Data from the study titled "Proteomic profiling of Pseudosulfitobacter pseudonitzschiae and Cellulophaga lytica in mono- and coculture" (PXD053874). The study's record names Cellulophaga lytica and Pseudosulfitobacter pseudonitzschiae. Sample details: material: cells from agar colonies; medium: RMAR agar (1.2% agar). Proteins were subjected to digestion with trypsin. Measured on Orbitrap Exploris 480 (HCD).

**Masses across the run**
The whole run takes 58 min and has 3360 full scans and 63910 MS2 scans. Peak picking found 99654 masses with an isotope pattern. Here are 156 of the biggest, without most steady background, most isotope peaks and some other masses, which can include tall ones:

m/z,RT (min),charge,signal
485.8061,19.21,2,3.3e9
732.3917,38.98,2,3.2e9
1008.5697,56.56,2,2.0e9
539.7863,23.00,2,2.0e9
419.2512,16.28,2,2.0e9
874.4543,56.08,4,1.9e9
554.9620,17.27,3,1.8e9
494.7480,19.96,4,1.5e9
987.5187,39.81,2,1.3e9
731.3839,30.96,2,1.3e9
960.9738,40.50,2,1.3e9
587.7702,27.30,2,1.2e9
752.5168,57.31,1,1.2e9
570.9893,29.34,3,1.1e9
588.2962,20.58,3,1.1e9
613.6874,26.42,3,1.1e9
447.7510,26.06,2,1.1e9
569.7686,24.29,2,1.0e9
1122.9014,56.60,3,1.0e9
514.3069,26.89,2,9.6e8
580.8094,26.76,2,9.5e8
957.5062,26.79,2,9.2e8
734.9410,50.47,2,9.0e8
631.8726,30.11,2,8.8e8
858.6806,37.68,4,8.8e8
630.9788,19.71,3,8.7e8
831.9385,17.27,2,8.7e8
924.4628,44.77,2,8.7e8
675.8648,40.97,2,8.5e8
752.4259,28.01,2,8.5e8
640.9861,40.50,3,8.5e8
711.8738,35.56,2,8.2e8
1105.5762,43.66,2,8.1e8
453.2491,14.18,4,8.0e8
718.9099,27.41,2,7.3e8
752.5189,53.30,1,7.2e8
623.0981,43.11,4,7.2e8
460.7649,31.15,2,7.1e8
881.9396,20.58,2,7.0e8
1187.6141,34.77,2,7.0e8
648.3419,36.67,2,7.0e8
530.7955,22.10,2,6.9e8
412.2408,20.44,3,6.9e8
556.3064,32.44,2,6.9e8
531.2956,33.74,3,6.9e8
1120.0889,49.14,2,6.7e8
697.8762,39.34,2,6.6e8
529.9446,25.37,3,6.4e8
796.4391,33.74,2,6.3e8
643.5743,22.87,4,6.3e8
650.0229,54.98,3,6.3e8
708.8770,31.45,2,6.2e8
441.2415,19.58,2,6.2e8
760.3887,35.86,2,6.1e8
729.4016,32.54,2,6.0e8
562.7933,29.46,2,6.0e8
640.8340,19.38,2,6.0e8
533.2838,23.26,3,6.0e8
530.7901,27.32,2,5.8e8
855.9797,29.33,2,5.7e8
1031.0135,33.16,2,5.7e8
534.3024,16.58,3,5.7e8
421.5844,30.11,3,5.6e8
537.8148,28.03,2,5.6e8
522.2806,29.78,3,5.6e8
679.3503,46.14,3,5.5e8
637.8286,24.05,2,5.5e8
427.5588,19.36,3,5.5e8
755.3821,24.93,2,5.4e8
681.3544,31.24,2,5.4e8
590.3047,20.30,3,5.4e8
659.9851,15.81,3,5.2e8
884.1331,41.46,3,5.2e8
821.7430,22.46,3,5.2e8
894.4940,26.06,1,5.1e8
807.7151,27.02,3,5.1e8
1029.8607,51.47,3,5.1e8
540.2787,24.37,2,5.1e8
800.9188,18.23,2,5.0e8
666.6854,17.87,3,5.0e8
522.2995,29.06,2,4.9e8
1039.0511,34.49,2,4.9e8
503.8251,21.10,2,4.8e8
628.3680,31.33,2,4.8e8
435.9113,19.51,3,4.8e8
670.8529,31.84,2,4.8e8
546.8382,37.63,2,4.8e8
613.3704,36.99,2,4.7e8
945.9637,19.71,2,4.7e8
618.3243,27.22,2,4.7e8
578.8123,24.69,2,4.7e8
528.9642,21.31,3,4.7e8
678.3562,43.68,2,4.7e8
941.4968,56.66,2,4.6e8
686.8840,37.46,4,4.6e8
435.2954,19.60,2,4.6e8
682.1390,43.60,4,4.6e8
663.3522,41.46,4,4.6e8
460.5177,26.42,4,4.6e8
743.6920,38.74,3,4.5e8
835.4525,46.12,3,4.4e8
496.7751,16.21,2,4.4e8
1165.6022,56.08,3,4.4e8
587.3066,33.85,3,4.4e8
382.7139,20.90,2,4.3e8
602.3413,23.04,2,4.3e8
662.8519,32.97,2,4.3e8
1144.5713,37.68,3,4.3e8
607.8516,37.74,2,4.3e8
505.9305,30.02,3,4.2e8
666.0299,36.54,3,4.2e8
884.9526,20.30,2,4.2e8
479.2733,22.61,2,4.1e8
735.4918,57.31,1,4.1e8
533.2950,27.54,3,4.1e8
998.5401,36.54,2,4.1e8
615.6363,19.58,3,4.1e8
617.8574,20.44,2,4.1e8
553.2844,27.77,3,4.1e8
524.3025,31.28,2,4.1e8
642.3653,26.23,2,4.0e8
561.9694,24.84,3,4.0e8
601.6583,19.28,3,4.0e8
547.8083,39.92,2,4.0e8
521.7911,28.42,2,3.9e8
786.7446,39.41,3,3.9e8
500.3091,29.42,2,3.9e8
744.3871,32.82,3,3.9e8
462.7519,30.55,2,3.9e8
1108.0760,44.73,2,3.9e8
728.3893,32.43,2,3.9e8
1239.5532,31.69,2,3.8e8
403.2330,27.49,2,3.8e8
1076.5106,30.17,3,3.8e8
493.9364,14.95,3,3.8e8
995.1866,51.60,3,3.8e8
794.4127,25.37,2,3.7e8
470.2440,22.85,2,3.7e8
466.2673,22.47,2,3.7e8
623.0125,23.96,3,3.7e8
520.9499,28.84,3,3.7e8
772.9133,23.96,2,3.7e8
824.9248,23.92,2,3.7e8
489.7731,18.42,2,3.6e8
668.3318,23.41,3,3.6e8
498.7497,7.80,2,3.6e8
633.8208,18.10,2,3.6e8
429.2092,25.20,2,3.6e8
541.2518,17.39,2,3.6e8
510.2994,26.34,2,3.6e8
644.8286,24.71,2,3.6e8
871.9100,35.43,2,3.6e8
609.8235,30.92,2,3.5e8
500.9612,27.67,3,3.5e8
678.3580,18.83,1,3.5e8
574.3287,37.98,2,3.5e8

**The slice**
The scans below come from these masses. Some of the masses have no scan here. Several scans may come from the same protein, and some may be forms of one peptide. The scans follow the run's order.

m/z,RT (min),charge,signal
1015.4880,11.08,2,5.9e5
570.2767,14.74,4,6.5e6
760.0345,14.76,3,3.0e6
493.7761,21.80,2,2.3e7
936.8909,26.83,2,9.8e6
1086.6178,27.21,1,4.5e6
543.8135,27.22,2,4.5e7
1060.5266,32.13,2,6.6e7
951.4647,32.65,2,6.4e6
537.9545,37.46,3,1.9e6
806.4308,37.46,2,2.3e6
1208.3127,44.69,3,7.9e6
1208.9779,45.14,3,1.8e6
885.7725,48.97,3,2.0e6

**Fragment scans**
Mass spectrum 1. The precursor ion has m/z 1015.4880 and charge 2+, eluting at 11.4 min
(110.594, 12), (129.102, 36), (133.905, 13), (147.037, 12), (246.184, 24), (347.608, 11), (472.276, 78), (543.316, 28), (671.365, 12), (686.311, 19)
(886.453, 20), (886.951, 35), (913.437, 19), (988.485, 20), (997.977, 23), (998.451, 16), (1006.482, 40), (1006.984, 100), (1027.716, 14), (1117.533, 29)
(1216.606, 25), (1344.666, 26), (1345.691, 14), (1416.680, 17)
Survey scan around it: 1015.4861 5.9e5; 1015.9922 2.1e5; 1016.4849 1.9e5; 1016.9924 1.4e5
Top candidate: none found

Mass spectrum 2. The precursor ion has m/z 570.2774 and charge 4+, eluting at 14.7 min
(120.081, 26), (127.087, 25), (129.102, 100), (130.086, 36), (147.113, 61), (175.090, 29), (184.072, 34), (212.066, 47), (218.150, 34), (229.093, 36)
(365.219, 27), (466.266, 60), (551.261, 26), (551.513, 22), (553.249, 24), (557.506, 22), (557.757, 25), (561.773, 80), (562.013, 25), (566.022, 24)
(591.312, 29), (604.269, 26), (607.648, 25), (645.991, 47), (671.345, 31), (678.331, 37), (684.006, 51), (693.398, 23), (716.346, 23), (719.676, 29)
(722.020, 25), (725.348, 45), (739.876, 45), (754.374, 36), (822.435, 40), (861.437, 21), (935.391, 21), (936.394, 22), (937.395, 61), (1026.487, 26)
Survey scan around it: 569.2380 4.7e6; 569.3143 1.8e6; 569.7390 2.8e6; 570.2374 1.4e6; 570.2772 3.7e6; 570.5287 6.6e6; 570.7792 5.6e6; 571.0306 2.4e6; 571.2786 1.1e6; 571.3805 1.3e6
Top candidate: NNNDVDKHNNYKENITFAK, probability 99%
Annotation:
| m/z | ion |
|---|---|
| 147.113 | y1 |
| 218.150 | y2 |
| 365.219 | y3 |
| 466.266 | y4 |
| 693.398 | y6 |
| 822.435 | y7 |
| 671.345 | y11(2+) |
| 739.876 | y12(2+) |
| 861.437 | y14(2+) |
| 607.648 | y15(3+) |
| 645.991 | y16(3+) |
| 684.006 | y17(3+) |
| 722.020 | y18(3+) |
| 229.093 | b2 |
| 129.102 | y1-18 |
| 130.086 | y1-17 |
| 212.066 | b2-17 |
| 566.022 | prec-17(4+) |
| 120.081 | immonium F |

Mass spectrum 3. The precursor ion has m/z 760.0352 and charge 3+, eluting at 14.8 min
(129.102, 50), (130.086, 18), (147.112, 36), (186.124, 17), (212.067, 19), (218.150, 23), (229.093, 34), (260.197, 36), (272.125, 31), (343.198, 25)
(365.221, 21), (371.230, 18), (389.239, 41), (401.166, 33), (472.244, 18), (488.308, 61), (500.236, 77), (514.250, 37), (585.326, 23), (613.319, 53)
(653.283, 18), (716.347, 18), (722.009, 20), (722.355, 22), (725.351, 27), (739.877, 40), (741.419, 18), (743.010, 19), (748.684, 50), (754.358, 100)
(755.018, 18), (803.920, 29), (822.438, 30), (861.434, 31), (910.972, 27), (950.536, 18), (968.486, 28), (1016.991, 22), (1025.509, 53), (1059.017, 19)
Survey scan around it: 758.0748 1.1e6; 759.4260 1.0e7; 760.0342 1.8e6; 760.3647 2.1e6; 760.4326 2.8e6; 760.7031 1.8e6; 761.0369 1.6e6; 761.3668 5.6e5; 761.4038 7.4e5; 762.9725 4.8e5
The same neutral mass as scan 2, in a different charge state and at about the same time. Recurring here: scan 2's b2, y1, y2, y3, y7, y12(2+) and y14(2+).
Top candidate: NNNDVDKHNNYKENITFAK, probability 99%
Annotation:
| m/z | ion |
|---|---|
| 147.112 | y1 |
| 218.150 | y2 |
| 365.221 | y3 |
| 822.438 | y7 |
| 950.536 | y8 |
| 739.877 | y12(2+) |
| 803.920 | y13(2+) |
| 861.434 | y14(2+) |
| 910.972 | y15(2+) |
| 968.486 | y16(2+) |
| 1025.509 | y17(2+) |
| 229.093 | b2 |
| 129.102 | y1-18 |
| 130.086 | y1-17 |
| 1016.991 | y17-17(2+) |
| 212.067 | b2-17 |
| 754.358 | prec-17(3+) |
| 343.198 | internal VDK |

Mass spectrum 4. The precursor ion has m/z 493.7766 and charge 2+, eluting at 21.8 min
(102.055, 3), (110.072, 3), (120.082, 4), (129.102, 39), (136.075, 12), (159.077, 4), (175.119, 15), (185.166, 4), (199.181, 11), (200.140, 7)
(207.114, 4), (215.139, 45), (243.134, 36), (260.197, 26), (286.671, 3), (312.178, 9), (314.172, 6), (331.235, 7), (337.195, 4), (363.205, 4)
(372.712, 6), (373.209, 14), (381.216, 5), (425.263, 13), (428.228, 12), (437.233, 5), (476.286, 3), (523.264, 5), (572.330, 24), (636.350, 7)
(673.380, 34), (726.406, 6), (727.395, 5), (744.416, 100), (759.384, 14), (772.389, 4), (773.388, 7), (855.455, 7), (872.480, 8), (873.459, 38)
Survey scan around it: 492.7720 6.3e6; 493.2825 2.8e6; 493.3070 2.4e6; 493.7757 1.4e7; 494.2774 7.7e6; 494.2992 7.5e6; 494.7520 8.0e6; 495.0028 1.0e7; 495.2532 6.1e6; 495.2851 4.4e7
Top candidate: LEATFLHR, probability 99%
Annotation:
| m/z | ion |
|---|---|
| 175.119 | y1 |
| 312.178 | y2 |
| 425.263 | y3 |
| 572.330 | y4 |
| 286.671 | y4(2+) |
| 673.380 | y5 |
| 337.195 | y5(2+) |
| 744.416 | y6 |
| 372.712 | y6(2+) |
| 873.459 | y7 |
| 437.233 | y7(2+) |
| 243.134 | b2 |
| 314.172 | b3 |
| 726.406 | y6-18 |
| 727.395 | y6-17 |
| 855.455 | y7-18 |
| 428.228 | y7-18(2+) |
| 215.139 | a2 |
| 102.055 | immonium E |
| 110.072 | immonium H |
| 120.082 | immonium F |

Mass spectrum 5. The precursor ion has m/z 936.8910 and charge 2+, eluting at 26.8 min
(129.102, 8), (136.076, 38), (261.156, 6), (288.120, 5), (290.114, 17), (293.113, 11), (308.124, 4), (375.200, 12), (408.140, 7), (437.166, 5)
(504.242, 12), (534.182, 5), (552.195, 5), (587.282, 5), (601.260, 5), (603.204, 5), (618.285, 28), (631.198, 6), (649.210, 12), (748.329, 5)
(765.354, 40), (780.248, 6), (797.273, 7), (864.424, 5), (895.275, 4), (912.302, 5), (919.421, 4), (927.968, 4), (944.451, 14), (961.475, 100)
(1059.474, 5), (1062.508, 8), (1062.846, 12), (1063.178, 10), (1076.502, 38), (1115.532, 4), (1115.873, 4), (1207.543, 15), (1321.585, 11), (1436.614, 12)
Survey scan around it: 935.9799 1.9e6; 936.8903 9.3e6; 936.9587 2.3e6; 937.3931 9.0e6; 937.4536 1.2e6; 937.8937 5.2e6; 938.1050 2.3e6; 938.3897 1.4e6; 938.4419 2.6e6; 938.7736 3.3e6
Top candidate: GSYEDNMDPVFNENNK, probability 99%
Annotation:
| m/z | ion |
|---|---|
| 261.156 | y2 |
| 375.200 | y3 |
| 504.242 | y4 |
| 618.285 | y5 |
| 765.354 | y6 |
| 864.424 | y7 |
| 961.475 | y8 |
| 1076.502 | y9 |
| 1207.543 | y10 |
| 1321.585 | y11 |
| 1436.614 | y12 |
| 308.124 | b3 |
| 437.166 | b4 |
| 552.195 | b5 |
| 797.273 | b7 |
| 912.302 | b8 |
| 129.102 | y1-18 |
| 601.260 | y5-17 |
| 748.329 | y6-17 |
| 944.451 | y8-17 |
| 1059.474 | y9-17 |
| 290.114 | b3-18 |
| 534.182 | b5-18 |
| 649.210 | b6-17 |
| 780.248 | b7-17 |
| 895.275 | b8-17 |
| 293.113 | internal YE |
| 408.140 | internal YED |
| 587.282 | internal PVFNE |
| 136.076 | immonium Y |

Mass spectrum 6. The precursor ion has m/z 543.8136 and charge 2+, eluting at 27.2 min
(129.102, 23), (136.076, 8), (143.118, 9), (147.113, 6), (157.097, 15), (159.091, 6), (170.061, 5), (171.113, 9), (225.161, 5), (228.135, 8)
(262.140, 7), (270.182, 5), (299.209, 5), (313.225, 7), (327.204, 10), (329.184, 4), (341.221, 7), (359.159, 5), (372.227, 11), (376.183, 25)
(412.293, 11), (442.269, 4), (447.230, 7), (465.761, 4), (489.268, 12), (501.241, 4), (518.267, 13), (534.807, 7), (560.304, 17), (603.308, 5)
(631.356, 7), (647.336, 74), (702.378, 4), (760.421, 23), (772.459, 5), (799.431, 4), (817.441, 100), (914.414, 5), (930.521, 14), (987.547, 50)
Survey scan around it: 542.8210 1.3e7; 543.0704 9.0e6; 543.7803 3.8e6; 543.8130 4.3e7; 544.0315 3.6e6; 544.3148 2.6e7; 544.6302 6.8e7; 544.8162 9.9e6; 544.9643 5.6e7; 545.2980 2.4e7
Top candidate: VGLGLSAINDK, probability 99%
Annotation:
| m/z | ion |
|---|---|
| 147.113 | y1 |
| 262.140 | y2 |
| 376.183 | y3 |
| 489.268 | y4 |
| 560.304 | y5 |
| 647.336 | y6 |
| 760.421 | y7 |
| 817.441 | y8 |
| 930.521 | y9 |
| 987.547 | y10 |
| 157.097 | b2 |
| 270.182 | b3 |
| 327.204 | b4 |
| 359.159 | y3-17 |
| 799.431 | y8-18 |
| 129.102 | a2 |
| 299.209 | a4 |
| 534.807 | prec-18(2+) |
| 143.118 | internal GL-28 |
| 171.113 | internal GL |
| 228.135 | internal IN |
| 329.184 | internal GLSA |
| 341.221 | internal GLGL |

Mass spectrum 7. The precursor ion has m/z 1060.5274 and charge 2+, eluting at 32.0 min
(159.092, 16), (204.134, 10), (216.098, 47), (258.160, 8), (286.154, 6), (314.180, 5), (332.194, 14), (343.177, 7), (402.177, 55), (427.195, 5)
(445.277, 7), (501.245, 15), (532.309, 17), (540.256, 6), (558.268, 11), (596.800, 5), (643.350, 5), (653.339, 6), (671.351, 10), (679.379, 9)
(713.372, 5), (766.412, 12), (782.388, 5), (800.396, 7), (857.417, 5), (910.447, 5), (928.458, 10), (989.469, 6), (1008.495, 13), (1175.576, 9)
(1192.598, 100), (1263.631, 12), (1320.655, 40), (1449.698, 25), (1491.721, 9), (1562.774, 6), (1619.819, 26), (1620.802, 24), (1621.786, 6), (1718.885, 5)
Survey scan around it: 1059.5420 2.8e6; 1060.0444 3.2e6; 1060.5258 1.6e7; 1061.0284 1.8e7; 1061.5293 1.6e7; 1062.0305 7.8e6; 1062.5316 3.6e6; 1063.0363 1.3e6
Top candidate: SQWVGLEGAPSNQSFSIQGK, probability 99%
Annotation:
| m/z | ion |
|---|---|
| 204.134 | y2 |
| 332.194 | y3 |
| 445.277 | y4 |
| 532.309 | y5 |
| 679.379 | y6 |
| 766.412 | y7 |
| 1192.598 | y11 |
| 596.800 | y11(2+) |
| 1263.631 | y12 |
| 1320.655 | y13 |
| 1449.698 | y14 |
| 1562.774 | y15 |
| 1718.885 | y17 |
| 216.098 | b2 |
| 402.177 | b3 |
| 501.245 | b4 |
| 558.268 | b5 |
| 671.351 | b6 |
| 800.396 | b7 |
| 857.417 | b8 |
| 928.458 | b9 |
| 314.180 | y3-18 |
| 1175.576 | y11-17 |
| 540.256 | b5-18 |
| 653.339 | b6-18 |
| 782.388 | b7-18 |
| 910.447 | b9-18 |
| 258.160 | internal WV-28 |
| 286.154 | internal WV |
| 343.177 | internal WVG |
| 427.195 | internal PSNQ |
| 159.092 | immonium W |

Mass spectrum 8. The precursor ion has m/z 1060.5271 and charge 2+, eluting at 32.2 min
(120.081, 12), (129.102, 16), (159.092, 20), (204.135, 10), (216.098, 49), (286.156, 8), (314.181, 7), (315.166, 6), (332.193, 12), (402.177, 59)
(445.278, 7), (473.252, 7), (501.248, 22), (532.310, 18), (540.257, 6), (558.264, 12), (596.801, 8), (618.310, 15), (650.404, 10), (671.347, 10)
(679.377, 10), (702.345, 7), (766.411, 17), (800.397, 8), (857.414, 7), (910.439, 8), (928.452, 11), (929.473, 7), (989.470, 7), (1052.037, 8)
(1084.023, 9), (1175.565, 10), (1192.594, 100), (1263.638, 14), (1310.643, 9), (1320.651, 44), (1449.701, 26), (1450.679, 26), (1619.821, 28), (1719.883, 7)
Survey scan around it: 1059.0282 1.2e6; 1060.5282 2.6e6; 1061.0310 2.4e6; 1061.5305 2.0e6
The same precursor as scan 7 and at about the same time. Shared peaks include that scan's y5, y6, y7, y11, y11(2+), y12, y13 and y14.
Top candidate: SQWVGLEGAPSNQSFSIQGK, probability 99%
Annotation:
| m/z | ion |
|---|---|
| 204.135 | y2 |
| 332.193 | y3 |
| 445.278 | y4 |
| 532.310 | y5 |
| 679.377 | y6 |
| 766.411 | y7 |
| 1192.594 | y11 |
| 596.801 | y11(2+) |
| 1263.638 | y12 |
| 1320.651 | y13 |
| 1449.701 | y14 |
| 1619.821 | y16 |
| 216.098 | b2 |
| 402.177 | b3 |
| 501.248 | b4 |
| 558.264 | b5 |
| 671.347 | b6 |
| 800.397 | b7 |
| 857.414 | b8 |
| 928.452 | b9 |
| 129.102 | y1-18 |
| 314.181 | y3-18 |
| 315.166 | y3-17 |
| 1175.565 | y11-17 |
| 540.257 | b5-18 |
| 910.439 | b9-18 |
| 473.252 | a4 |
| 286.156 | internal WV |
| 120.081 | immonium F |
| 159.092 | immonium W |

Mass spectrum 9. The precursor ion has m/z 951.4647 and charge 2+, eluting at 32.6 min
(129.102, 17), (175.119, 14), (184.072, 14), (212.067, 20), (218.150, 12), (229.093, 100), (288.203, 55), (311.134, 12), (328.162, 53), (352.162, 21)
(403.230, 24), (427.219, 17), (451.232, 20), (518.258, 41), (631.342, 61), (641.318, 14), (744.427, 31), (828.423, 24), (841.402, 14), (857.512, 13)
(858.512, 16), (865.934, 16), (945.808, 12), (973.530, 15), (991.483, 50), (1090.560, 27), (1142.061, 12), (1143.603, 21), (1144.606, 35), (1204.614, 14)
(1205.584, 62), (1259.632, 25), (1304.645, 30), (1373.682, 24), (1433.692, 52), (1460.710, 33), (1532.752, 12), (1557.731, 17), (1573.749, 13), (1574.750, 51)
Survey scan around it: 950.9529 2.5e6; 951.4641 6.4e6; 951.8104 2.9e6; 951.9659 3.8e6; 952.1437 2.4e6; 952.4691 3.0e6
Top candidate: GNPTVEVDVILEDGTMGR, probability 90%
Annotation:
| m/z | ion |
|---|---|
| 175.119 | y1 |
| 991.483 | y9 |
| 1090.560 | y10 |
| 1205.584 | y11 |
| 1304.645 | y12 |
| 1433.692 | y13 |
| 1532.752 | y14 |
| 865.934 | y16(2+) |
| 352.162 | b4-18 |
| 451.232 | b5-18 |
| 427.219 | internal PTVE |
Further peaks fit a co-eluting peptide: NNVNSNDGNDLIIDDLR [z=2] - b2 229.093, y2 288.203, b3 328.162, y3 403.230, y4 518.258, y5 631.342, y6 744.427, y7 857.512, y10 1143.603, y14 1573.749

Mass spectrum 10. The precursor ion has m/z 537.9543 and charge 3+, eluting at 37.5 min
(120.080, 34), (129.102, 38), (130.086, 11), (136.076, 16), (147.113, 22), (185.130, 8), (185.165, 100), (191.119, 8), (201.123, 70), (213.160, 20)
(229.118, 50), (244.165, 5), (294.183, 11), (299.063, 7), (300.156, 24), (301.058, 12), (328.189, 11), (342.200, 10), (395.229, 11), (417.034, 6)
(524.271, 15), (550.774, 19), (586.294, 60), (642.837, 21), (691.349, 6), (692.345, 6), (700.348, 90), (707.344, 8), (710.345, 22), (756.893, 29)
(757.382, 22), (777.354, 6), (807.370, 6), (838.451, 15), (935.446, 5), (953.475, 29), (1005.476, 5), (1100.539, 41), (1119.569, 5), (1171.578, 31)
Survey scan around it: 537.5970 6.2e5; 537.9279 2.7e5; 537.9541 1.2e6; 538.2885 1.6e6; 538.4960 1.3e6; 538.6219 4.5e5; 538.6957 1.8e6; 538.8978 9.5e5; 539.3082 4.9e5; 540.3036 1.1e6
Top candidate: VIDIAFDKWETFK, probability 99%
Annotation:
| m/z | ion |
|---|---|
| 147.113 | y1 |
| 294.183 | y2 |
| 395.229 | y3 |
| 524.271 | y4 |
| 710.345 | y5 |
| 838.451 | y6 |
| 953.475 | y7 |
| 1100.539 | y8 |
| 550.774 | y8(2+) |
| 1171.578 | y9 |
| 586.294 | y9(2+) |
| 642.837 | y10(2+) |
| 700.348 | y11(2+) |
| 756.893 | y12(2+) |
| 213.160 | b2 |
| 328.189 | b3 |
| 129.102 | y1-18 |
| 130.086 | y1-17 |
| 692.345 | y5-18 |
| 691.349 | y11-18(2+) |
| 185.165 | a2 |
| 185.130 | internal IA |
| 201.123 | internal ID-28 |
| 229.118 | internal ID |
| 300.156 | internal DIA |
| 342.200 | internal IDI |
| 120.080 | immonium F |

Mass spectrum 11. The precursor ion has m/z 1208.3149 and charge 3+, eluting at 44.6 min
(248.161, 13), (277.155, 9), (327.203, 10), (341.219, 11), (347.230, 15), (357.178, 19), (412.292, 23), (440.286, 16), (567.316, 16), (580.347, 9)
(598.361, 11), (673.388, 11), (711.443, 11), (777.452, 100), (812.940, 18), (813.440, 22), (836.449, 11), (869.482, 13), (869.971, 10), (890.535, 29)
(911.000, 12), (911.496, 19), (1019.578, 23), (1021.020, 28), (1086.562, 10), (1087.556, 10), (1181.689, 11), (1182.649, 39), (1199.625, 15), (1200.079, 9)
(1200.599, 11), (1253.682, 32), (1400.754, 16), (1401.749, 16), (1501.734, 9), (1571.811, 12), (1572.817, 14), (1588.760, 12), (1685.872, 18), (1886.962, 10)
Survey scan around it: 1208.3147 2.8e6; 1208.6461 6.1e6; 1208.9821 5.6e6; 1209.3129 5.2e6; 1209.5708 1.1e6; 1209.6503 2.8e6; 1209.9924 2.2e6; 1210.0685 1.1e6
Top candidate: VGLGLSAINDKLGASNNITVNGNFAYELPLGYVTK, probability 99%
Annotation:
| m/z | ion |
|---|---|
| 248.161 | y2 |
| 347.230 | y3 |
| 567.316 | y5 |
| 777.452 | y7 |
| 890.535 | y8 |
| 1019.578 | y9 |
| 1182.649 | y10 |
| 1253.682 | y11 |
| 1400.754 | y12 |
| 1571.811 | y14 |
| 1685.872 | y15 |
| 327.203 | b4 |
| 440.286 | b5 |
| 598.361 | b7 |
| 711.443 | b8 |
| 1181.689 | b12 |
| 812.940 | b17(2+) |
| 869.482 | b18(2+) |
| 580.347 | b7-18 |
| 911.000 | b19-18(2+) |
| 911.496 | b19-17(2+) |
| 412.292 | a5 |
| 341.219 | internal GLGL |
| 813.440 | b17(2+) 13C |
| 1401.749 | y12 13C |
| 1572.817 | y14 13C |

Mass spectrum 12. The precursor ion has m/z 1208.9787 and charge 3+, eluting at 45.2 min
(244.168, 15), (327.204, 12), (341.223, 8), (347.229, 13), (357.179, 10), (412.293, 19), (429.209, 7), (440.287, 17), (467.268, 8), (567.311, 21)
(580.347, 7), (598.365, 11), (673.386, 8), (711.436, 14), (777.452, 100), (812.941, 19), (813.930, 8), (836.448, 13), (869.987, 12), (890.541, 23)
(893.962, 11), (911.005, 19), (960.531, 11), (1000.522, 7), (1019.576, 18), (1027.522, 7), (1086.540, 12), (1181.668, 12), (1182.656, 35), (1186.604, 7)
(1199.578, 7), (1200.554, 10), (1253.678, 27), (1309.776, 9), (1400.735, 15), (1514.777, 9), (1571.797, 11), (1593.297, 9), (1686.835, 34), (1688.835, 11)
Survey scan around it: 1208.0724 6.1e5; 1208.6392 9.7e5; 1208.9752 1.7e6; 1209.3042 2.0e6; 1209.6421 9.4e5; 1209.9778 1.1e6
Top candidate: VGLGLSAINDKLGASNNITVN(+0.98)GNFAYELPLGYVTK at M+1, probability 85%
Annotation:
| m/z | ion |
|---|---|
| 347.229 | y3 |
| 567.311 | y5 |
| 777.452 | y7 |
| 890.541 | y8 |
| 1019.576 | y9 |
| 1182.656 | y10 |
| 1253.678 | y11 |
| 1400.735 | y12 |
| 1514.777 | y13 |
| 1571.797 | y14 |
| 1686.835 | y15 |
| 1000.522 | y18(2+) |
| 327.204 | b4 |
| 440.287 | b5 |
| 598.365 | b7 |
| 711.436 | b8 |
| 1181.668 | b12 |
| 812.941 | b17(2+) |
| 580.347 | b7-18 |
| 911.005 | b19-18(2+) |
| 960.531 | b20-18(2+) |
| 412.293 | a5 |
| 429.209 | internal SNNI |

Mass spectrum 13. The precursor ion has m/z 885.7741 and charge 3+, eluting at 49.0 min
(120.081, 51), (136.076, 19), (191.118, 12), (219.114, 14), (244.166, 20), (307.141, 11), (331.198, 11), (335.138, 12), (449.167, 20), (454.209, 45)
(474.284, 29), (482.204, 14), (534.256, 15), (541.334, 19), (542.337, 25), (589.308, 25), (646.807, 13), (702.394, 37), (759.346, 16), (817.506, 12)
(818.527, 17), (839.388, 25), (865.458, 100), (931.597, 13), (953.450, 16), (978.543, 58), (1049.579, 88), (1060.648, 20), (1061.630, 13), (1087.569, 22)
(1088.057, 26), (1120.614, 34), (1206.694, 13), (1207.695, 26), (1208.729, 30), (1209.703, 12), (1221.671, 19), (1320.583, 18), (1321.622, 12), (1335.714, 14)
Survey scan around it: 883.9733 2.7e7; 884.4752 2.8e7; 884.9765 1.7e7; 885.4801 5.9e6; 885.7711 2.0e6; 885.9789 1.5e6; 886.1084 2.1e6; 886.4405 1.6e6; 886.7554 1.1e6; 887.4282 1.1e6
Top candidate: FGGGYPFSHEAGINTAAIYLDWLR, probability 90%
Annotation:
| m/z | ion |
|---|---|
| 474.284 | y3 |
| 589.308 | y4 |
| 702.394 | y5 |
| 865.458 | y6 |
| 978.543 | y7 |
| 1049.579 | y8 |
| 1120.614 | y9 |
| 1221.671 | y10 |
| 1335.714 | y11 |
| 482.204 | b5 |
| 839.388 | b17(2+) |
| 759.346 | b15-18(2+) |
| 454.209 | a5 |
| 335.138 | internal GGGY |
| 120.081 | immonium F |
| 136.076 | immonium Y |

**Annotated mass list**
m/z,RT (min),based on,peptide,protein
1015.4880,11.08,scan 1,unknown,-
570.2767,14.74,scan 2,NNNDVDKHNNYKENITFAK,"ATP-grasp fold domain protein, DUF201-type (F0R9T7)"
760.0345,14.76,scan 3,NNNDVDKHNNYKENITFAK,"ATP-grasp fold domain protein, DUF201-type (F0R9T7)"
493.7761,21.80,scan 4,LEATFLHR,Putative membrane protein (F0RF60)
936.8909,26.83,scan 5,GSYEDNMDPVFNENNK,Putative membrane protein (F0RF60)
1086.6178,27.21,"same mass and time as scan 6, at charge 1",VGLGLSAINDK,Putative membrane protein (F0RF60)
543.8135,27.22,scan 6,VGLGLSAINDK,Putative membrane protein (F0RF60)
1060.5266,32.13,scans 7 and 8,SQWVGLEGAPSNQSFSIQGK,Putative membrane protein (F0RF60)
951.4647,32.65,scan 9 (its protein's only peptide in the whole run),GNPTVEVDVILEDGTMGR,eno (rests on one peptide)
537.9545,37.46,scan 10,VIDIAFDKWETFK,"ATP-grasp fold domain protein, DUF201-type (F0R9T7)"
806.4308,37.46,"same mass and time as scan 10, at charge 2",VIDIAFDKWETFK,"ATP-grasp fold domain protein, DUF201-type (F0R9T7)"
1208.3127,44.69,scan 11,VGLGLSAINDKLGASNNITVNGNFAYELPLGYVTK,Putative membrane protein (F0RF60)
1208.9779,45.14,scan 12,VGLGLSAINDKLGASNNITVN(+0.98)GNFAYELPLGYVTK at M+1,Putative membrane protein (F0RF60)
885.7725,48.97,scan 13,FGGGYPFSHEAGINTAAIYLDWLR,"ATP-grasp fold domain protein, DUF201-type (F0R9T7)"

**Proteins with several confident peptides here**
- Scans 2, 3, 10 and 13: 3 peptides of ATP-grasp fold domain protein, DUF201-type (Celly_2615, F0R9T7). These scans cover residues 108-120 and 289-331 of its 338 residues.
- Scans 4, 5, 6, 7, 8, 11 and 12: 5 peptides of Putative membrane protein (Celly_3259, F0RF60). These scans cover residues 52-79, 84-118 and 137-152 of its 308 residues.